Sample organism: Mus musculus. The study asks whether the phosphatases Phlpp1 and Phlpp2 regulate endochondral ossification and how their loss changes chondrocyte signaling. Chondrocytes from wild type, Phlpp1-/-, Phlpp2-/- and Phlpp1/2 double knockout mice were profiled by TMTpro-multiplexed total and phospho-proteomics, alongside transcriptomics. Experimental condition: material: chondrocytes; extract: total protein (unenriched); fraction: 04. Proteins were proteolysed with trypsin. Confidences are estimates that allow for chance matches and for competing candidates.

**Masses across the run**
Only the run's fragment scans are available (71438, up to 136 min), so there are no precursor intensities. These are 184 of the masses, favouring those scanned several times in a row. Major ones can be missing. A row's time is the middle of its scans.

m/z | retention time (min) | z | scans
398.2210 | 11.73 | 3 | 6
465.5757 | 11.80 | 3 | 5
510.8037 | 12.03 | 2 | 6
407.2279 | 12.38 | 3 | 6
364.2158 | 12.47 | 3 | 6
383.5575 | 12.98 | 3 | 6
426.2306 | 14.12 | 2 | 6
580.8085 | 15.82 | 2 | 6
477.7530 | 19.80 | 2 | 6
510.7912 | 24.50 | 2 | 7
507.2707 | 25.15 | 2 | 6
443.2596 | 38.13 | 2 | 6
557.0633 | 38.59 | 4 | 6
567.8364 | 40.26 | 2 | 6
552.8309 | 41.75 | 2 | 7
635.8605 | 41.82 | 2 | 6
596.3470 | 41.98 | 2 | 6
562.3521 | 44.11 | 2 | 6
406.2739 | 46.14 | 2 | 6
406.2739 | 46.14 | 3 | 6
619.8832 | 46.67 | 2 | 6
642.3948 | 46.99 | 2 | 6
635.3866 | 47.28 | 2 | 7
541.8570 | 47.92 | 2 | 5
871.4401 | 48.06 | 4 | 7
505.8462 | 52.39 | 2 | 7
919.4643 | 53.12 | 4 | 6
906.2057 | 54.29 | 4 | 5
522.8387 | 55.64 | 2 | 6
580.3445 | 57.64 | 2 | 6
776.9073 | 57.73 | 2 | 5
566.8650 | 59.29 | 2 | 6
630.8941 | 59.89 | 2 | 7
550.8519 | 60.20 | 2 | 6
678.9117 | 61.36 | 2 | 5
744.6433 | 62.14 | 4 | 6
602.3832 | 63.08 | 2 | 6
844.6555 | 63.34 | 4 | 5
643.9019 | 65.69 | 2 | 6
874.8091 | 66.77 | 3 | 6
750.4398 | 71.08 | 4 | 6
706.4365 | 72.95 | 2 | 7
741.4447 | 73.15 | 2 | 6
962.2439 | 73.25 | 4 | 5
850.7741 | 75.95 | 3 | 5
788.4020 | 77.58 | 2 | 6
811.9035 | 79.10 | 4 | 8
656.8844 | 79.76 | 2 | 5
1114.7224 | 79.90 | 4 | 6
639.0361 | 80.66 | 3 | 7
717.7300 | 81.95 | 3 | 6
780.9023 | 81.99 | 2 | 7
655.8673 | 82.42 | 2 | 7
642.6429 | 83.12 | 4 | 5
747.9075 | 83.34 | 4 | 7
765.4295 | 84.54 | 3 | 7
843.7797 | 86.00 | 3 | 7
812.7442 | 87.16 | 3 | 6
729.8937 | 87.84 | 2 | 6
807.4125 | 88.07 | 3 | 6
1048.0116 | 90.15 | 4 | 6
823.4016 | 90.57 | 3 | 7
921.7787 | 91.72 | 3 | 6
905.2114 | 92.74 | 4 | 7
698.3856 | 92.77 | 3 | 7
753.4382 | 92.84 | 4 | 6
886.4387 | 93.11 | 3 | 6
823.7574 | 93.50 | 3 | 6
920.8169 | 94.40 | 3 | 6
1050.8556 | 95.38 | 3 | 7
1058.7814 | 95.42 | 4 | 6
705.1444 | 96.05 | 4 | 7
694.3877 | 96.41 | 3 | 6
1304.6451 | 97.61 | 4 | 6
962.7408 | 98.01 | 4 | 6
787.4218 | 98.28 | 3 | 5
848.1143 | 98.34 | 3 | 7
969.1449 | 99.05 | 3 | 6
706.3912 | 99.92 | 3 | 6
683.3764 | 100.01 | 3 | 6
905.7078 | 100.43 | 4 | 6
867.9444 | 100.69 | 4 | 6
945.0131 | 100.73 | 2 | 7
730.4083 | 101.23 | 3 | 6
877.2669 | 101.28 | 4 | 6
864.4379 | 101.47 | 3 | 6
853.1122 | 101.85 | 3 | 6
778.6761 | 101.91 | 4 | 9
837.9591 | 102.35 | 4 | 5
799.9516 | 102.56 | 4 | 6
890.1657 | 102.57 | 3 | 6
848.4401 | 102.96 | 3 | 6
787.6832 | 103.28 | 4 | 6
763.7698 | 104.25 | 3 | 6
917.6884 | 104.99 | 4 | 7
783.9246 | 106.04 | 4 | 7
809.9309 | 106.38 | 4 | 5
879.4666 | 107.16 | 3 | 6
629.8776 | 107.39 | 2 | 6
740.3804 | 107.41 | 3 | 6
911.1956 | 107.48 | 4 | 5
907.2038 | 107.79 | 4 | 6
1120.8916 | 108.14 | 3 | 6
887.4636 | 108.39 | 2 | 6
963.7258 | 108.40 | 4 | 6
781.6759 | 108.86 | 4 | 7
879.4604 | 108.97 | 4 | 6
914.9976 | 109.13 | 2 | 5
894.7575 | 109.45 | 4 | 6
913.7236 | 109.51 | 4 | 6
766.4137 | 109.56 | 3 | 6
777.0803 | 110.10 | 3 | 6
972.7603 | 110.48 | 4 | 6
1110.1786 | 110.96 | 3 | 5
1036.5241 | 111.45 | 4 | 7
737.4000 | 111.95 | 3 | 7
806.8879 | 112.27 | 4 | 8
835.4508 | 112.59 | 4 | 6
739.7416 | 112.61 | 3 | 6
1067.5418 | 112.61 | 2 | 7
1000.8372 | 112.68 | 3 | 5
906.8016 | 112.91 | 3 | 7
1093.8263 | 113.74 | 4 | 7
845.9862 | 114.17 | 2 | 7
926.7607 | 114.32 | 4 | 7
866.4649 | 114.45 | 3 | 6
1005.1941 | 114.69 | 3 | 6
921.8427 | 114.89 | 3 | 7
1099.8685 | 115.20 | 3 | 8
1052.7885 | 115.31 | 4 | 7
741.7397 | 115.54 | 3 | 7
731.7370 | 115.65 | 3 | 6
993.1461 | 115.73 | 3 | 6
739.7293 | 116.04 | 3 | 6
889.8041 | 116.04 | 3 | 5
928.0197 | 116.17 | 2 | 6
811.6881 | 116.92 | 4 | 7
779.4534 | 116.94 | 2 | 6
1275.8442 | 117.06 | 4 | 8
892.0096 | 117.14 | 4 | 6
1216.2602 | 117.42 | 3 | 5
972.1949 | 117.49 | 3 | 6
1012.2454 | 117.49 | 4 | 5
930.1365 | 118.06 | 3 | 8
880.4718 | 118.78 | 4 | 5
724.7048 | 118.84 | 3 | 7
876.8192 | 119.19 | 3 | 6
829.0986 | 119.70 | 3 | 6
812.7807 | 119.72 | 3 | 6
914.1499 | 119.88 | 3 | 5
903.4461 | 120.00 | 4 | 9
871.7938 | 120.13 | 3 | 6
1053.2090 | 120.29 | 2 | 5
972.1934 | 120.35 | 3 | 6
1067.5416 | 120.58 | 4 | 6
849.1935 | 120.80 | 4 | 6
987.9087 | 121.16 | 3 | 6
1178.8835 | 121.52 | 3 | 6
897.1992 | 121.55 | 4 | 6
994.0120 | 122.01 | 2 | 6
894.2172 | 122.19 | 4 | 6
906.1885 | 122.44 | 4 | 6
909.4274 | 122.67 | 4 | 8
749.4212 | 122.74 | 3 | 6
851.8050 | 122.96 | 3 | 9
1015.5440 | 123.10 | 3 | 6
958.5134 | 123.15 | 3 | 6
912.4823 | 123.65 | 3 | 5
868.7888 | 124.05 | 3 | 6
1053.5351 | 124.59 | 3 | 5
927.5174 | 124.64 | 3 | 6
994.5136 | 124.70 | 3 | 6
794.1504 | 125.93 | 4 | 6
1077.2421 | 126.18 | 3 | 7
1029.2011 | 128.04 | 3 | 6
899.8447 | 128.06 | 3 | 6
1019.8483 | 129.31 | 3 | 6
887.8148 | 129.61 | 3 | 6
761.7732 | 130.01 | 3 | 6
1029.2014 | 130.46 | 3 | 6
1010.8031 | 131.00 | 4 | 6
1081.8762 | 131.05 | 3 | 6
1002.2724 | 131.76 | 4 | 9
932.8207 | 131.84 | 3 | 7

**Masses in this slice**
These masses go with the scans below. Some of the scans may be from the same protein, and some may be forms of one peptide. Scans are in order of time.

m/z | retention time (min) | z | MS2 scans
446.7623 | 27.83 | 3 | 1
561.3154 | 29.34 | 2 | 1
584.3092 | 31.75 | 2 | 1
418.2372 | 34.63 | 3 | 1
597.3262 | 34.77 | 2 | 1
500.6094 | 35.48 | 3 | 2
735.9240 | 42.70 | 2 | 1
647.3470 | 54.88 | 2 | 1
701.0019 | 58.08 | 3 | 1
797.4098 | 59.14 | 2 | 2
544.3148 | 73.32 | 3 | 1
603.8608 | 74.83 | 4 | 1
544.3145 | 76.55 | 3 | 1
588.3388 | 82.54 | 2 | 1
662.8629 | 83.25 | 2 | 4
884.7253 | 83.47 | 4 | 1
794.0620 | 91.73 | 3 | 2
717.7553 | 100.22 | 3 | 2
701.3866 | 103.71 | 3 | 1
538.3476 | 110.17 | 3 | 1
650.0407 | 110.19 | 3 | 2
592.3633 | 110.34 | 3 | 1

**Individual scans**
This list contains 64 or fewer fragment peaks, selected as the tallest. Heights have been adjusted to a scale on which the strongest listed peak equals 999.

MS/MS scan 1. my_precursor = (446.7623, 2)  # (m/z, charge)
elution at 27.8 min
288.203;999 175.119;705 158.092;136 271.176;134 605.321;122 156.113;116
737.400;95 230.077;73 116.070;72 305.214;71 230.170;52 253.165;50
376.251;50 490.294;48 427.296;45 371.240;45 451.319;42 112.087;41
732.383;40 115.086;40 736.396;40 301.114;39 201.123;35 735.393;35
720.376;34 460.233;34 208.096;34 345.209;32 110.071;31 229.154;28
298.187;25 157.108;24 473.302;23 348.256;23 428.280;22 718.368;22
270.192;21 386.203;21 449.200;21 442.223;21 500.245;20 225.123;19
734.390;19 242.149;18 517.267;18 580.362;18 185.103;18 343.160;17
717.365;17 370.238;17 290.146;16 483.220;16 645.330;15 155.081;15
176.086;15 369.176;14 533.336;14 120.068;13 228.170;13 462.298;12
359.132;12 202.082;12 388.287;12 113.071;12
Interpreted peaks: -
Match: no reliable match

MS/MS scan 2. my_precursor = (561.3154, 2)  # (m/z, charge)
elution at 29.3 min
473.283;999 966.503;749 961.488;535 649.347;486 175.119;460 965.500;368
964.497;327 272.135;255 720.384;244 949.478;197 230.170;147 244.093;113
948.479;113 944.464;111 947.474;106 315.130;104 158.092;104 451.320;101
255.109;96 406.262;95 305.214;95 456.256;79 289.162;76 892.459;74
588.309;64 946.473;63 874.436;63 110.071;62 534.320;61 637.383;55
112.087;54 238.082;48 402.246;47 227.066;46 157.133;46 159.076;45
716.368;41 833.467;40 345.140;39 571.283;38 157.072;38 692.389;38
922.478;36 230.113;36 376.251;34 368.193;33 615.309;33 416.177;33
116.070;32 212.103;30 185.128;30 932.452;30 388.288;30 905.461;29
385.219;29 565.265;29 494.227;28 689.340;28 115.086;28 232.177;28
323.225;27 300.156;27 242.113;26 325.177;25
Interpreted peaks:
ion	m/z
y1+	175.119
y2+	289.162
y3+	402.246
y4+	473.283
y5+	588.309
y6+	716.368
b1+	406.262
b2+	534.320
b3+	649.347
b4+	720.384
b5+	833.467
y1-NH3+	158.092
y2-NH3+	272.135
y3-NH3+	385.219
y4-NH3+	456.256
y5-NH3+	571.283
a4+	692.389
internal-AI-CO	157.133
internal-AI	185.128
internal-QD	244.093
internal-DAI	300.156
internal-QDA	315.130
imm(R-NH3)	112.087
whole tag	305.214
Match: (tmtpro)-TQDAINR (prob. 99%)
From: DDRGK domain-containing protein 1 (Ddrgk1, Q80WW9)

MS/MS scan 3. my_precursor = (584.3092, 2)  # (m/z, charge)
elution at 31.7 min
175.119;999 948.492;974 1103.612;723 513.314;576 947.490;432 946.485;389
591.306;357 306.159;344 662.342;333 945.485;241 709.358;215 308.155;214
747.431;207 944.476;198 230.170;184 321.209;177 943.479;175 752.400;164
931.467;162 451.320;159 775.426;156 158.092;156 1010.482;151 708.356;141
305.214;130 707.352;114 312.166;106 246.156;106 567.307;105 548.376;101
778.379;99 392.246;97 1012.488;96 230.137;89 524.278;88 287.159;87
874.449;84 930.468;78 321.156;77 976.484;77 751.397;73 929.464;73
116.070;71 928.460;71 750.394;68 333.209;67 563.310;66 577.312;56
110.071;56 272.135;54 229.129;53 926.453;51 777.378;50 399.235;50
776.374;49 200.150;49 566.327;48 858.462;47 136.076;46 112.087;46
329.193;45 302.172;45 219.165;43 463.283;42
Interpreted peaks:
ion	m/z
y1+	175.119
y2+	246.156
y5+	577.312
b3+	591.306
b4+	662.342
b5+	775.426
y1-NH3+	158.092
y2-NH3+	229.129
y3-CH4SO+	329.193
y5-CH4SO+	513.314
b6-CH4SO+	858.462
a3+	563.310
a5+	747.431
imm(R-NH3)	112.087
whole tag	305.214
Match: (tmtpro)-GNDAIM(ox)AR (prob. 98%)
From: Cytoplasmic aconitate hydratase (Aco1, P28271)

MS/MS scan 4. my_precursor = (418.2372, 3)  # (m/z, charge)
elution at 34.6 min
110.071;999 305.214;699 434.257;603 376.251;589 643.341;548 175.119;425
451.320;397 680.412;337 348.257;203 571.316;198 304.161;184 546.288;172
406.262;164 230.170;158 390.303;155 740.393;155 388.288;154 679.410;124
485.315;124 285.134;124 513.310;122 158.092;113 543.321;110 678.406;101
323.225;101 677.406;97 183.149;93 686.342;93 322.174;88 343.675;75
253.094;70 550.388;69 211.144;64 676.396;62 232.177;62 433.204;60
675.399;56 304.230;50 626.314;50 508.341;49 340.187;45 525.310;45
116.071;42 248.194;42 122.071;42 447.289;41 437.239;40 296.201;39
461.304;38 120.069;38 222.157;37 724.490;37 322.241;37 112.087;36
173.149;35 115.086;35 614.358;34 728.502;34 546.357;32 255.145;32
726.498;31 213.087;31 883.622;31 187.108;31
Interpreted peaks:
ion	m/z
y1+	175.119
y2+	304.161
y3+	433.204
y4+	546.288
y5+	643.341
y5++	322.174
y6+	740.393
b1+	376.251
b2+	513.310
y1-NH3+	158.092
y5-NH3+	626.314
a1+	348.257
a2+	485.315
internal-PL-CO	183.149
internal-PL	211.144
internal-PLE	340.187
internal-PPLE	437.239
imm(H)	110.071
imm(R-NH3)	112.087
whole tag	305.214
Match: (tmtpro)-AHPPLEER (prob. 99%)
From: Protein N-terminal asparagine amidohydrolase (Ntan1, Q64311)

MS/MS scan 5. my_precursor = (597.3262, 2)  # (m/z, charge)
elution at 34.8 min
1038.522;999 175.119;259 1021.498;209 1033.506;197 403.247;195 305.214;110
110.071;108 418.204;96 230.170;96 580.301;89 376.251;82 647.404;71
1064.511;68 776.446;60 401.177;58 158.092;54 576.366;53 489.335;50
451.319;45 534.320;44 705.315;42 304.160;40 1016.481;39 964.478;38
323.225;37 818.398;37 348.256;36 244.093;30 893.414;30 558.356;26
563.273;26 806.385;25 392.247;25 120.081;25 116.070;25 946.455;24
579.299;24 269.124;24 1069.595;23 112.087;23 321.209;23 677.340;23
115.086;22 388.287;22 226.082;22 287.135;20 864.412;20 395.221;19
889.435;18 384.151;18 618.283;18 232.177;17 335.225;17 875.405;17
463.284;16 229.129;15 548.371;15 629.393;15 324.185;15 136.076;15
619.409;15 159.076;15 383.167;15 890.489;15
Interpreted peaks:
ion	m/z
y1+	175.119
y2+	304.160
y3+	418.204
y5+	618.283
y6+	705.315
y7+	818.398
b1+	376.251
b2+	489.335
b3+	576.366
b4+	647.404
b5+	776.446
b6+	890.489
y1-NH3+	158.092
y2-NH3+	287.135
y3-NH3+	401.177
b3-H2O+	558.356
b4-H2O+	629.393
a1+	348.256
a3+	548.371
a4+	619.409
imm(R-NH3)	112.087
whole tag	305.214
Match: (tmtpro)-AISAENER (prob. 99%)
From: Cytoplasmic dynein 2 intermediate chain 1 (Dync2i1, Q8C761)

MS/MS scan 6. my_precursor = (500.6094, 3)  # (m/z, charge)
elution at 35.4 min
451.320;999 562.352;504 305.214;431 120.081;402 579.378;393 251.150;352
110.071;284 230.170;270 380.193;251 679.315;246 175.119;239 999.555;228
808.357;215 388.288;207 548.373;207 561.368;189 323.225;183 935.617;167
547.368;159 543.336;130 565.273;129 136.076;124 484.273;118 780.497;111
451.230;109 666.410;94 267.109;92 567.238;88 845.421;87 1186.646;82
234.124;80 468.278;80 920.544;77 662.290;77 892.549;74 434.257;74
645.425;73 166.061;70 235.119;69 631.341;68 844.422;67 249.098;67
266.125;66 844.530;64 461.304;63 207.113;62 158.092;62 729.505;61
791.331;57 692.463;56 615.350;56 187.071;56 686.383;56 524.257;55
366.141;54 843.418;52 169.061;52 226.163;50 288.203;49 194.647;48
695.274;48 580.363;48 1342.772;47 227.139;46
Interpreted peaks:
ion	m/z
y1+	451.320
y1++	226.163
y2+	579.378
y3+	692.463
y5++	468.278
b2+	251.150
b3+	380.193
b4+	451.230
b5+	565.273
b6+	679.315
b7+	808.357
y2-H2O+	561.368
y2-NH3+	562.352
b6-NH3+	662.290
b7-NH3+	791.331
internal-HE-H2O	249.098
internal-HE	267.109
imm(H)	110.071
whole tag	305.214
Match: LHEANNELQK(tmtpro) (prob. 99%)
From: Protein Hook homolog 3 (Hook3, Q8BUK6)

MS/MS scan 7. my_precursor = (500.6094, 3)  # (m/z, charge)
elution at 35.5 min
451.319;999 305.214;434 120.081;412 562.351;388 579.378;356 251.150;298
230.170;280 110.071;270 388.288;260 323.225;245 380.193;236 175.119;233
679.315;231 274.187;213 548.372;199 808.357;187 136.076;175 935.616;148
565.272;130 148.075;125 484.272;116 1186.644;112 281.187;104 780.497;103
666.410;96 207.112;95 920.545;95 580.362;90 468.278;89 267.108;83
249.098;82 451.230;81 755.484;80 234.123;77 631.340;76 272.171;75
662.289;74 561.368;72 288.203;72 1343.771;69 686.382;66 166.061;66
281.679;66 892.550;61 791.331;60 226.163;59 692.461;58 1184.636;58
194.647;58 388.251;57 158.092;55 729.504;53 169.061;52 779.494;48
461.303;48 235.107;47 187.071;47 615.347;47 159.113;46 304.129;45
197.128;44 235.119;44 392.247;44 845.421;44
Same precursor as scan 6 and at about the same time. The peaks in common include scan 6's b5+, b6+, b7+, y1+, y1++, y2+, y3+ and y5++.
Interpreted peaks:
ion	m/z
y1+	451.319
y1++	226.163
y2+	579.378
y3+	692.461
y5++	468.278
b2+	251.150
b3+	380.193
b4+	451.230
b5+	565.272
b6+	679.315
b7+	808.357
y2-H2O+	561.368
y2-NH3+	562.351
y2-NH3++	281.679
b6-NH3+	662.289
b7-NH3+	791.331
internal-HE-H2O	249.098
internal-HE	267.108
imm(H)	110.071
whole tag	305.214
Match: LHEANNELQK(tmtpro) (prob. 99%)
From: Protein Hook homolog 3 (Hook3, Q8BUK6)

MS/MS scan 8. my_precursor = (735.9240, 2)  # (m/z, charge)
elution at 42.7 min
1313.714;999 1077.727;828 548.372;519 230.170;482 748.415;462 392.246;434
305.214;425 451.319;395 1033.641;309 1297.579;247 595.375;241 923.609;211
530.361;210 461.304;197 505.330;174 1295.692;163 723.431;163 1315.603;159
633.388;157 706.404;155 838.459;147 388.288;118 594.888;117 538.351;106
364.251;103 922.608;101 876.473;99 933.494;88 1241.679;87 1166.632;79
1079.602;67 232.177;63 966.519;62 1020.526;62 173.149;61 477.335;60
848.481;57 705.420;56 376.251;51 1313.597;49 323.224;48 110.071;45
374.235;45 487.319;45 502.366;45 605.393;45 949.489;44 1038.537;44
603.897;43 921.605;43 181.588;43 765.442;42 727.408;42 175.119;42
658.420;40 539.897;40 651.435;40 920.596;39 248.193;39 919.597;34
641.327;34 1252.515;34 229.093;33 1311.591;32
Interpreted peaks:
ion	m/z
y1+	451.319
y2+	538.351
y3+	595.375
y4+	723.431
y5+	838.459
y6+	966.519
y7+	1079.602
b1+	392.246
b2+	505.330
b3+	633.388
b4+	748.415
b5+	876.473
b6+	933.494
b7+	1020.526
y4-H2O+	705.420
y4-NH3+	706.404
y6-NH3+	949.489
b2-H2O+	487.319
a1+	364.251
a2+	477.335
a3+	605.393
a5+	848.481
precursor-NH3++	727.408
whole tag	305.214
Match: (tmtpro)-SLQDQGSK(tmtpro) (prob. 99%)
From: Protein Hook homolog 3 (Hook3, Q8BUK6)

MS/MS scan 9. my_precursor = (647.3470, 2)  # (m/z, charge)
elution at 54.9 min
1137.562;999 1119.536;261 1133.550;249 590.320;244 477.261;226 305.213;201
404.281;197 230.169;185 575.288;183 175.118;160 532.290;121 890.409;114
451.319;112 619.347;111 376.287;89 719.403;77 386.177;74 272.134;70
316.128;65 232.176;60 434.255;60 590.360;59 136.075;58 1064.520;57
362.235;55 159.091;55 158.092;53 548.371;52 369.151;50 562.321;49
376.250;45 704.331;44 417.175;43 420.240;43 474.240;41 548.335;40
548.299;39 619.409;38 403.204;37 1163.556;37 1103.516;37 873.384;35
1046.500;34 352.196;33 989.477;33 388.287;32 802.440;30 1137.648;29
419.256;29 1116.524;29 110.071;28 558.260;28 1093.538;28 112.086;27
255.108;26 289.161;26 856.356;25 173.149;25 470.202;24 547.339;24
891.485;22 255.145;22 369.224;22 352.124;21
Interpreted peaks:
ion	m/z
y1+	175.118
y2+	289.161
y3+	403.204
y4+	474.240
y5+	575.288
y6+	704.331
y7+	890.409
b1+	404.281
b2+	590.360
b3+	719.403
b5+	891.485
y1-NH3+	158.092
y2-NH3+	272.134
y3-NH3+	386.177
y5-NH3+	558.260
y7-NH3+	873.384
b4-H2O+	802.440
a1+	376.287
internal-WET	417.175
imm(R-NH3)	112.086
imm(W)	159.091
whole tag	305.213
Match: (tmtpro)-VWETANNR (prob. 99%)
From: WD repeat-containing protein 43 (Wdr43, Q6ZQL4)

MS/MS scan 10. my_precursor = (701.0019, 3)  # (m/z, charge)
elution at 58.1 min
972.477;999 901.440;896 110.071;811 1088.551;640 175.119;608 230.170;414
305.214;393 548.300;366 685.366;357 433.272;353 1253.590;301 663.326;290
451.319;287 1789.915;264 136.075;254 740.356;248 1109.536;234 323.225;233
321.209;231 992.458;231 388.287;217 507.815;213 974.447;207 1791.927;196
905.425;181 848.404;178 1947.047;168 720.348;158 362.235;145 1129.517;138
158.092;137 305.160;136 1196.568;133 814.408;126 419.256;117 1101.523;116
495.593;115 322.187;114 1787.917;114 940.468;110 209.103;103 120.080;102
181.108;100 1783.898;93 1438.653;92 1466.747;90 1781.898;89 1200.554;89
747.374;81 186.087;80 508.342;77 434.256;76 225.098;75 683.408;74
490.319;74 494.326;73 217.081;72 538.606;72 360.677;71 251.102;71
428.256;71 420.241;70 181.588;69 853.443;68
Interpreted peaks:
ion	m/z
y1+	175.119
y2+	322.187
y5+	685.366
y6+	814.408
y7+	901.440
y8+	972.477
y9+	1109.536
y10+	1196.568
y11+	1253.590
b1+	362.235
b2+	433.272
b3+	548.300
b4+	663.326
b5+	720.348
b6+	848.404
b7+	905.425
b8+	992.458
b9+	1129.517
b10+	1200.554
y1-NH3+	158.092
y2-NH3+	305.160
b8-H2O+	974.447
a9+	1101.523
internal-HA-CO	181.108
internal-GQ	186.087
internal-HA	209.103
internal-SE	217.081
internal-SH	225.098
internal-SY	251.102
imm(H)	110.071
imm(F)	120.080
imm(Y)	136.075
whole tag	305.214
Match: (tmtpro)-GADDGQGSHASESYLFR (prob. 99%)
From: NPC intracellular cholesterol transporter 1 (Npc1, O35604)

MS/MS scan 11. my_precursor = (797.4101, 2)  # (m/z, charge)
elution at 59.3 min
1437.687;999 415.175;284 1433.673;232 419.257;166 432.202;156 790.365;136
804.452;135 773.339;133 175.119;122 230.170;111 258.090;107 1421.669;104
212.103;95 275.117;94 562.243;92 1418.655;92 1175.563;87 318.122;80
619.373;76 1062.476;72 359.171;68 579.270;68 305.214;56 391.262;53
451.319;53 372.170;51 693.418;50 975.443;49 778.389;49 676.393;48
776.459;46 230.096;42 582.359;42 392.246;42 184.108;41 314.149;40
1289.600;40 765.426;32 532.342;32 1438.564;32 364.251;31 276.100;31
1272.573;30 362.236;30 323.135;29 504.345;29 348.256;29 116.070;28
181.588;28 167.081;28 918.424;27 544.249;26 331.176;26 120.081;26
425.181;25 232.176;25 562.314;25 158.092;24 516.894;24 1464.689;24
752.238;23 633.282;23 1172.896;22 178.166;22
Interpreted peaks:
ion	m/z
y1+	175.119
y3+	432.202
y4+	579.270
y6+	790.365
y7+	918.424
y8+	975.443
y9+	1062.476
y10+	1175.563
b1+	419.257
b2+	532.342
b3+	619.373
b4+	676.393
b5+	804.452
y1-NH3+	158.092
y2-NH3+	318.122
y3-NH3+	415.175
y4-NH3+	562.243
y6-NH3+	773.339
a1+	391.262
a2+	504.345
a5+	776.459
internal-PNF	359.171
imm(F)	120.081
whole tag	305.214
Match: (tmtpro)-NLSGQPNFPC(cam)R (prob. 99%)
From: Transmembrane 9 superfamily member 3 (Tm9sf3, Q9ET30)

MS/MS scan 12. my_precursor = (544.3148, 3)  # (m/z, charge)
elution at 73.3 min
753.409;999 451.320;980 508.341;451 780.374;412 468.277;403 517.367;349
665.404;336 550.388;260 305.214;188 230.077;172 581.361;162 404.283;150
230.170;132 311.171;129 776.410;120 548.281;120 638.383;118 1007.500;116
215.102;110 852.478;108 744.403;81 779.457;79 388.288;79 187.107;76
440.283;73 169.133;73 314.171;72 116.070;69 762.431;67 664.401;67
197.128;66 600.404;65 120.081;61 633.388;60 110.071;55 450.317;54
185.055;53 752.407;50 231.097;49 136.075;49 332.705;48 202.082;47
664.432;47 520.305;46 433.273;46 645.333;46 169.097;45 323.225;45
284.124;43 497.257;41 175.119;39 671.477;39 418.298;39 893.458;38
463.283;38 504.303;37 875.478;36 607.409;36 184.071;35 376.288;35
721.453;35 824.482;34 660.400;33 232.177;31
Interpreted peaks:
ion	m/z
y1+	451.320
y2+	550.388
y3+	664.432
y4+	779.457
b1+	468.277
b2+	581.361
b3+	638.383
b4+	753.409
b5+	852.478
y4-NH3+	762.431
a1+	440.283
a5+	824.482
internal-DV-CO	187.107
internal-N(deam)N-CO	202.082
internal-DV	215.102
internal-N(deam)N	230.077
imm(Y)	136.075
whole tag	305.214
Match: (tmtpro)-YLGDVN(deam)NVK(tmtpro) (prob. 60%) or (tmtpro)-YLGDVNN(deam)VK(tmtpro) (prob. 35%)
The fragments leave the site open.
From: Ectonucleotide pyrophosphatase/phosphodiesterase family member 1 (Enpp1, P06802)

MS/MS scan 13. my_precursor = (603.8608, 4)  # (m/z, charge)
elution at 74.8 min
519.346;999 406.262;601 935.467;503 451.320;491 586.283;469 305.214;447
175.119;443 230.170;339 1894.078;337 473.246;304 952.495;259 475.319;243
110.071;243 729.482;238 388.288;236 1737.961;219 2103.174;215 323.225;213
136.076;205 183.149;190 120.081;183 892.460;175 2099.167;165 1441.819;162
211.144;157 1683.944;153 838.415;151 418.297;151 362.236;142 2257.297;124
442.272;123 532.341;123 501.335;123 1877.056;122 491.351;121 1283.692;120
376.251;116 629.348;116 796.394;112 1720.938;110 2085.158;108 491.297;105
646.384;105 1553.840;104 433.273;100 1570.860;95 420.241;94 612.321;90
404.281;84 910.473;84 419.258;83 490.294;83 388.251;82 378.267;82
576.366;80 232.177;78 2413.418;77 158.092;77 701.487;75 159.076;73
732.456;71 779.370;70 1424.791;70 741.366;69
Interpreted peaks:
ion	m/z
y1+	175.119
y4+	473.246
y5+	629.348
y8+	952.495
y10+	1441.819
y11+	1570.860
y12+	1683.944
y14+	1894.078
b1+	406.262
b2+	519.346
b4+	729.482
y1-NH3+	158.092
y5-NH3+	612.321
y6-NH3+	741.366
y7-NH3+	838.415
y8-NH3+	935.467
y10-NH3+	1424.791
y11-NH3+	1553.840
y14-NH3+	1877.056
b2-H2O+	501.335
a1+	378.267
a2+	491.351
a4+	701.487
internal-LP-CO	183.149
internal-LP	211.144
internal-LEGK(tmtpro)	732.456
whole tag	305.214
Match: (tmtpro)-TLPILEGK(tmtpro)PPERPSNR (prob. 99%)
From: Splicing factor, suppressor of white-apricot homolog (Sfswap, Q3USH5)

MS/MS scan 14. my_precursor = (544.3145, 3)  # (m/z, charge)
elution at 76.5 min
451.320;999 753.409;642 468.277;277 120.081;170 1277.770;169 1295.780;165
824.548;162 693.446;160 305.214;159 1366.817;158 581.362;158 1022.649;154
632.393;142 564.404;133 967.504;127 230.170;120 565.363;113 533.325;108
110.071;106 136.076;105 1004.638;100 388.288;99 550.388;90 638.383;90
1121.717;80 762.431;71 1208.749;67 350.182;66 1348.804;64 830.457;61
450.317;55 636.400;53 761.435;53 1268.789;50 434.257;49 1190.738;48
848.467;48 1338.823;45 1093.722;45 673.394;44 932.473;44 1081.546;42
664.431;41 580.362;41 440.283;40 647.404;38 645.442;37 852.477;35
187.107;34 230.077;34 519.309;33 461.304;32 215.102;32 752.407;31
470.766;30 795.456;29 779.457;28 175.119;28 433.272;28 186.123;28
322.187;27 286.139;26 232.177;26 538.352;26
Interpreted peaks:
ion	m/z
y1+	451.320
y2+	550.388
y3+	664.431
y4+	779.457
b1+	468.277
b2+	581.362
b3+	638.383
b4+	753.409
b5+	852.477
b6+	967.504
b7+	1081.546
y3-NH3+	647.404
y4-NH3+	762.431
a1+	440.283
internal-DV-CO	187.107
internal-DV	215.102
internal-N(deam)N	230.077
internal-LGD	286.139
imm(Y)	136.076
whole tag	305.214
Match: (tmtpro)-YLGDVN(deam)NVK(tmtpro) (prob. 99%)
From: Ectonucleotide pyrophosphatase/phosphodiesterase family member 1 (Enpp1, P06802)

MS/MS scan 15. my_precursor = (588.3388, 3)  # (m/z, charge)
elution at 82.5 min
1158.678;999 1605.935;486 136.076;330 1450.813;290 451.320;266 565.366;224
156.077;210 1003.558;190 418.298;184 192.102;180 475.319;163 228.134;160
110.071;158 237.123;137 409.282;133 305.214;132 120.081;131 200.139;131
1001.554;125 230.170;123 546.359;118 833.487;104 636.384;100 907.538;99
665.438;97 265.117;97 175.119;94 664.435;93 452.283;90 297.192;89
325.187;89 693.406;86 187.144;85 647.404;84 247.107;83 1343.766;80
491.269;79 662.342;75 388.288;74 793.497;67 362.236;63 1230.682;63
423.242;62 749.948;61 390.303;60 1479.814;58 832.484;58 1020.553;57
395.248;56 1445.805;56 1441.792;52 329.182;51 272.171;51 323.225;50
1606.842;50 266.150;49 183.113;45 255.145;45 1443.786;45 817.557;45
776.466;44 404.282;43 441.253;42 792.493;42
Interpreted peaks:
ion	m/z
y1+	175.119
y2+	272.171
y4+	817.557
y4++	409.282
y7+	1158.678
y8++	636.384
y9++	693.406
y10++	749.948
b2+	265.117
y2-NH3+	255.145
b2-H2O+	247.107
a2+	237.123
internal-NIP	325.187
internal-TIN	329.182
imm(Y)	136.076
whole tag	305.214
Match: YTINIPEDLK(tmtpro)PR (prob. 99%)
From: Cytoplasmic aconitate hydratase (Aco1, P28271)

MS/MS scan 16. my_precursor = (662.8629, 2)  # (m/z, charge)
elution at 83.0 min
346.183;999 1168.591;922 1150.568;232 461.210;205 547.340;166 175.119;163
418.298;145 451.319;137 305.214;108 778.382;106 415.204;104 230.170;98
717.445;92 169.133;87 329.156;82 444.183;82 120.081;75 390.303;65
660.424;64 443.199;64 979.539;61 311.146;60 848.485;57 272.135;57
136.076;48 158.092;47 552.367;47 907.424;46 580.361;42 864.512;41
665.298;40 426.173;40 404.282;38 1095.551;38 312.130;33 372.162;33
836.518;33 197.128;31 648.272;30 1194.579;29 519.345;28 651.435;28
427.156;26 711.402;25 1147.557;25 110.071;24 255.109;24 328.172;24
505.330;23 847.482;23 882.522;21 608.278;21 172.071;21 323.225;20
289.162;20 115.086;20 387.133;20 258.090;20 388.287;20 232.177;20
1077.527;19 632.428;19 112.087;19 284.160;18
Interpreted peaks:
ion	m/z
y1+	175.119
y2+	289.162
y3+	346.183
y4+	461.210
y5+	608.278
y6+	665.298
y7+	778.382
y8+	907.424
b1+	418.298
b2+	547.340
b3+	660.424
b4+	717.445
b5+	864.512
b6+	979.539
y1-NH3+	158.092
y2-NH3+	272.135
y3-H2O+	328.172
y3-NH3+	329.156
y4-H2O+	443.199
y4-NH3+	444.183
y6-NH3+	648.272
a1+	390.303
a2+	519.345
a3+	632.428
a5+	836.518
internal-GN	172.071
imm(R-NH3)	112.087
imm(F)	120.081
whole tag	305.214
Match: (tmtpro)-LEIGFN(deam)GNR (prob. 99%)
From: Transmembrane 9 superfamily member 3 (Tm9sf3, Q9ET30)

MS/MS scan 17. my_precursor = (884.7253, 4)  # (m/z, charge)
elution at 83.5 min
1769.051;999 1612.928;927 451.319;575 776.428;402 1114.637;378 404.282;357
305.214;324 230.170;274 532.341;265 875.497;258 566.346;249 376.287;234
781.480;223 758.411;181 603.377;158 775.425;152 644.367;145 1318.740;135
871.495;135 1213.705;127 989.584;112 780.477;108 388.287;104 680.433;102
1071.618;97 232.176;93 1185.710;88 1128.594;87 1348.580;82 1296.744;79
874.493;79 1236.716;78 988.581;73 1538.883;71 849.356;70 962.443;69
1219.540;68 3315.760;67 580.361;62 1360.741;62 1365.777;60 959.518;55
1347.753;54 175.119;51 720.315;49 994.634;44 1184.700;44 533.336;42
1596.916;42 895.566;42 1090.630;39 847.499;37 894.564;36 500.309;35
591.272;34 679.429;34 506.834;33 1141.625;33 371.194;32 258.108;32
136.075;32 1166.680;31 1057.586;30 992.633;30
Interpreted peaks:
ion	m/z
y1+	451.319
y2+	580.361
y3++	506.834
b3++	500.309
b4+	1114.637
b5+	1213.705
b6+	1360.741
b6-CH4SO+	1296.744
a5+	1185.710
imm(Y)	136.075
whole tag	305.214
Match: (tmtpro)-FK(tmtpro)DDVM(ox)PGTYC(cam)EIDLDK(tmtpro)EK(tmtpro) (prob. 90%)
From: Transmembrane 9 superfamily member 3 (Tm9sf3, Q9ET30)

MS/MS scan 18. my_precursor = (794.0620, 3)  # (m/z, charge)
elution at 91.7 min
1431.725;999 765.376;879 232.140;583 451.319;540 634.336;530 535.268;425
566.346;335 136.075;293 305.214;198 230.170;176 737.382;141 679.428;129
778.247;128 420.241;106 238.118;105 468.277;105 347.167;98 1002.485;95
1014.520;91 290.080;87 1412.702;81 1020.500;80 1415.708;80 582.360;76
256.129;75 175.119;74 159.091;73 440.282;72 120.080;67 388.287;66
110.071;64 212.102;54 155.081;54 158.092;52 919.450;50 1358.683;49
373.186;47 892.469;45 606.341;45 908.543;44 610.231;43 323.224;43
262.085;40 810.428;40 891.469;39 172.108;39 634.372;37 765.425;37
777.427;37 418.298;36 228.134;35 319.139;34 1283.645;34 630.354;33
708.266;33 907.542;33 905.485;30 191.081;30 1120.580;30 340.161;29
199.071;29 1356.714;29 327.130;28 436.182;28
Interpreted peaks:
ion	m/z
y1+	451.319
y2+	566.346
y3+	679.428
y5+	907.542
b1+	420.241
b2+	535.268
b3+	634.336
b4+	765.376
b6+	919.450
b7+	1020.500
y4-NH3+	777.427
b7-H2O+	1002.485
a3+	606.341
a4+	737.382
internal-PG	155.081
internal-PGT-H2O	238.118
internal-PGT	256.129
internal-C(cam)E-CO	262.085
internal-C(cam)E	290.080
internal-PGTYC(cam)E	708.266
imm(Y)	136.075
whole tag	305.214
y5+ isotope	908.543
Match: (tmtpro)-DDVMPGTYC(cam)EIDLDK(tmtpro) isolated at M+1 (prob. 99%)
From: Transmembrane 9 superfamily member 3 (Tm9sf3, Q9ET30)

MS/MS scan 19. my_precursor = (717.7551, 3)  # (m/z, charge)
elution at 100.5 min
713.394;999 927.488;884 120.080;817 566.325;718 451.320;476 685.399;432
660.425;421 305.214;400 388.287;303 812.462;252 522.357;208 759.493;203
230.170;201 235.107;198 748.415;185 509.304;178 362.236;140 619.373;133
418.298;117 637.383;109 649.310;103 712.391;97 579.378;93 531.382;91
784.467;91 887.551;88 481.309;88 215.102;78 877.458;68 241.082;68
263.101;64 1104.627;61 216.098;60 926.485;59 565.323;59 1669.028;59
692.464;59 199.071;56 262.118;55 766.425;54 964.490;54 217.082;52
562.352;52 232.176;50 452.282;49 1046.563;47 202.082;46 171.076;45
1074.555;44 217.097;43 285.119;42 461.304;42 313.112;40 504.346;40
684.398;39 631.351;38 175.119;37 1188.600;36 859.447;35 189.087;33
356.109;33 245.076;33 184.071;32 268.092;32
Interpreted peaks:
ion	m/z
y1+	451.320
y2+	579.378
y3+	692.464
b1+	418.298
b2+	531.382
b3+	660.425
b4+	759.493
b5+	887.551
y2-NH3+	562.352
whole tag	305.214
Match: (tmtpro)-LLEVQSQVEELQK(tmtpro) (prob. 99%)
From: Protein Hook homolog 3 (Hook3, Q8BUK6)

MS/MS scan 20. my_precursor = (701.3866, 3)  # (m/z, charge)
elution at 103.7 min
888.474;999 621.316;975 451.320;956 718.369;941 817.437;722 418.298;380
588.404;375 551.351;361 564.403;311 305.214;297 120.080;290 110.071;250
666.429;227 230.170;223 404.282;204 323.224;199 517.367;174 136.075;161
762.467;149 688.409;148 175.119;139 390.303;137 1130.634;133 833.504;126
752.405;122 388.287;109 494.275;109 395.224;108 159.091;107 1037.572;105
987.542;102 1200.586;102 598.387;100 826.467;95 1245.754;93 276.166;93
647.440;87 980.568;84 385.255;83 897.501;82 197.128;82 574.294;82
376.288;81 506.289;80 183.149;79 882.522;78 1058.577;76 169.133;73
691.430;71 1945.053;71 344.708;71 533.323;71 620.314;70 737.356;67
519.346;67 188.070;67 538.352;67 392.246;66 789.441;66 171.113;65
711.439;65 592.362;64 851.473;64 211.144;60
Interpreted peaks:
ion	m/z
y1+	451.320
y2+	564.403
y3+	711.439
y4+	826.467
y5+	897.501
b1+	392.246
b2+	506.289
b3+	621.316
b4+	718.369
b5+	817.437
b6+	888.474
b7+	987.542
b8+	1058.577
y3-CH4SO+	647.440
y4-CH4SO+	762.467
y5-CH4SO+	833.504
y6-CH4SO+	980.568
a5+	789.441
internal-PV-CO	169.133
internal-VA	171.113
internal-PV	197.128
imm(F)	120.080
whole tag	305.214
Match: (tmtpro)-SNDPVAVAFADM(ox)LK(tmtpro) (prob. 99%)
From: Tropomodulin-3 (Tmod3, Q9JHJ0)

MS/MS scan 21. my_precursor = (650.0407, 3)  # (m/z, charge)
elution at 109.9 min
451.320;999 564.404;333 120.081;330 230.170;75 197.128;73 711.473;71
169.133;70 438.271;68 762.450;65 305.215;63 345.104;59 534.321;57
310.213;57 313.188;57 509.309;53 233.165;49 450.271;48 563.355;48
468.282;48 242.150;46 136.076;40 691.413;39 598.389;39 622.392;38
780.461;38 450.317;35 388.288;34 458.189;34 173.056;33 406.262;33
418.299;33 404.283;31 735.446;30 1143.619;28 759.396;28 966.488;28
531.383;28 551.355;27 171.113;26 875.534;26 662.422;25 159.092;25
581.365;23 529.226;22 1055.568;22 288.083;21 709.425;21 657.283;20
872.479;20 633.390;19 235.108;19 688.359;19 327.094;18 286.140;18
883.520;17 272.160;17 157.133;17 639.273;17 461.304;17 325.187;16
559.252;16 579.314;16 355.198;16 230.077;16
Interpreted peaks:
ion	m/z
y1+	451.320
y2+	564.404
y3+	711.473
y5+	883.520
y7+	1055.568
b2+	171.113
b3+	272.160
b5+	468.282
b6+	581.365
b7+	709.425
b8+	780.461
b5-H2O+	450.271
b6-H2O+	563.355
b7-H2O+	691.413
b8-H2O+	762.450
b9-H2O+	875.534
internal-PV-CO	169.133
internal-GD	173.056
internal-PV	197.128
internal-GDG	230.077
internal-LQ	242.150
internal-LGD	286.140
internal-DGD	288.083
internal-PVL	310.213
internal-LQA	313.188
internal-GDGD	345.104
internal-GTPV	355.198
internal-PVLQ	438.271
internal-PVLQA	509.309
internal-PVLQAL	622.392
imm(F)	120.081
whole tag	305.215
Match: LGTPVLQALGDGDFIK(tmtpro) (prob. 99%)
From: Phosphoenolpyruvate carboxykinase [GTP], mitochondrial (Pck2, Q8BH04)

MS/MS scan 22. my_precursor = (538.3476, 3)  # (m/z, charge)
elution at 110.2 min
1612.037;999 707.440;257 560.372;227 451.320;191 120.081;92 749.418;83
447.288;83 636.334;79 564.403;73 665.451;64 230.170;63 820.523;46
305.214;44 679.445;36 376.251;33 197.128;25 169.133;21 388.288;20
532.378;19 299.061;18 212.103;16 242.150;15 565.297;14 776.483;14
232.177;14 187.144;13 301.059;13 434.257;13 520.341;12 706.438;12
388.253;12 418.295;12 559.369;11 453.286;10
Interpreted peaks:
ion	m/z
y1+	451.320
y2+	564.403
y3+	665.451
b1+	376.251
b2+	447.288
b3+	560.372
b4+	707.440
b5+	820.523
y4-NH3+	776.483
y4-H2O++	388.253
a3+	532.378
a4+	679.445
internal-LQ	242.150
imm(F)	120.081
whole tag	305.214
Match: (tmtpro)-AALFLQTLK(tmtpro) (prob. 99%)
From: Splicing factor, suppressor of white-apricot homolog (Sfswap, Q3USH5)

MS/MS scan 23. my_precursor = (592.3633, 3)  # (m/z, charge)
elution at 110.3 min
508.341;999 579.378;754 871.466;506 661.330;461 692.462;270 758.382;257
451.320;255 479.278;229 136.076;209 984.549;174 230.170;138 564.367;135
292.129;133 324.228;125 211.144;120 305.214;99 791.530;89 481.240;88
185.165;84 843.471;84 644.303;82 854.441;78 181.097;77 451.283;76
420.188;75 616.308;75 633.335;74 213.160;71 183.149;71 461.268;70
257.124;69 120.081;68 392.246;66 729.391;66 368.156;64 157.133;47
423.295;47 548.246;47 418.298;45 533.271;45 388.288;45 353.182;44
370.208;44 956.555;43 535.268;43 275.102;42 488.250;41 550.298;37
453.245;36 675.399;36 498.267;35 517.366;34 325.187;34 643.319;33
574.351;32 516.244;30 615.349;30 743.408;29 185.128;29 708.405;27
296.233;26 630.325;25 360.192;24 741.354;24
Interpreted peaks:
ion	m/z
y1+	451.320
y2+	508.341
y3+	579.378
y4+	692.462
y5+	791.530
b2+	292.129
b3+	420.188
b5+	548.246
b6+	661.330
b7+	758.382
b8+	871.466
b9+	984.549
b2-NH3+	275.102
b6-H2O+	643.319
b6-NH3+	644.303
b7-NH3+	741.354
b8-NH3+	854.441
a6+	633.335
a8+	843.471
a9+	956.555
internal-LA-CO	157.133
internal-LP-CO	183.149
internal-LA	185.128
internal-IV-CO	185.165
internal-LP	211.144
internal-IV	213.160
internal-QQ	257.124
internal-LPL	324.228
internal-QAGL	370.208
internal-PLIV	423.295
imm(Y)	136.076
whole tag	305.214
Match: YQQAGLPLIVLAGK(tmtpro) (prob. 99%)
From: Cytoplasmic aconitate hydratase (Aco1, P28271)

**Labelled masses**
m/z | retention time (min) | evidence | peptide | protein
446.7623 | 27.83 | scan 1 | no label | -
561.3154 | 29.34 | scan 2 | (tmtpro)-TQDAINR | Ddrgk1
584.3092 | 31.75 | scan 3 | (tmtpro)-GNDAIM(ox)AR | Aco1
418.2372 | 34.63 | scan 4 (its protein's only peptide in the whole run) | (tmtpro)-AHPPLEER | Ntan1 (rests on one peptide)
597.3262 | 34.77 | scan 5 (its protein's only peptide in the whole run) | (tmtpro)-AISAENER | Dync2i1 (rests on one peptide)
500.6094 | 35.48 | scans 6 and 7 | LHEANNELQK(tmtpro) | Hook3
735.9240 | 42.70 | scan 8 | (tmtpro)-SLQDQGSK(tmtpro) | Hook3
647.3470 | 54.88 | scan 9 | (tmtpro)-VWETANNR | Wdr43
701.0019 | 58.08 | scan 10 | (tmtpro)-GADDGQGSHASESYLFR | Npc1
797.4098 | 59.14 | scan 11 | (tmtpro)-NLSGQPNFPC(cam)R | Tm9sf3
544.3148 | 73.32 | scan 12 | (tmtpro)-YLGDVN(deam)NVK(tmtpro) (site uncertain) | Enpp1
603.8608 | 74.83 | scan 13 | (tmtpro)-TLPILEGK(tmtpro)PPERPSNR | Sfswap
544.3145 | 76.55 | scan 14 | (tmtpro)-YLGDVN(deam)NVK(tmtpro) | Enpp1
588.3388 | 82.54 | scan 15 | YTINIPEDLK(tmtpro)PR | Aco1
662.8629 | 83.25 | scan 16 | (tmtpro)-LEIGFN(deam)GNR | Tm9sf3
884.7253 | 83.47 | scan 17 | (tmtpro)-FK(tmtpro)DDVM(ox)PGTYC(cam)EIDLDK(tmtpro)EK(tmtpro) | Tm9sf3
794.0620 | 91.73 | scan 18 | (tmtpro)-DDVMPGTYC(cam)EIDLDK(tmtpro) isolated at M+1 | Tm9sf3
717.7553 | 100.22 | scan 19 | (tmtpro)-LLEVQSQVEELQK(tmtpro) | Hook3
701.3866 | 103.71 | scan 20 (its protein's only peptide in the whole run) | (tmtpro)-SNDPVAVAFADM(ox)LK(tmtpro) | Tmod3 (rests on one peptide)
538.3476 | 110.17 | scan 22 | (tmtpro)-AALFLQTLK(tmtpro) | Sfswap
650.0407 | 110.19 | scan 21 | LGTPVLQALGDGDFIK(tmtpro) | Pck2
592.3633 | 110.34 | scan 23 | YQQAGLPLIVLAGK(tmtpro) | Aco1

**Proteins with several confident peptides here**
- Scans 3, 15 and 23: 3 peptides of Cytoplasmic aconitate hydratase (Aco1, P28271). These scans cover residues 714-721, 759-772 and 835-846 of its 889 residues.
- Scans 6, 7, 8 and 19: 3 peptides of Protein Hook homolog 3 (Hook3, Q8BUK6). These scans cover residues 517-537 and 555-564 of its 718 residues.
- Scans 11, 16, 17 and 18: 4 peptides of Transmembrane 9 superfamily member 3 (Tm9sf3, Q9ET30). These scans cover residues 96-114, 159-167 and 417-427 of its 587 residues.
- Scans 13 and 22: 2 peptides of Splicing factor, suppressor of white-apricot homolog (Sfswap, Q3USH5). These scans cover residues 684-692 and 726-741 of its 945 residues.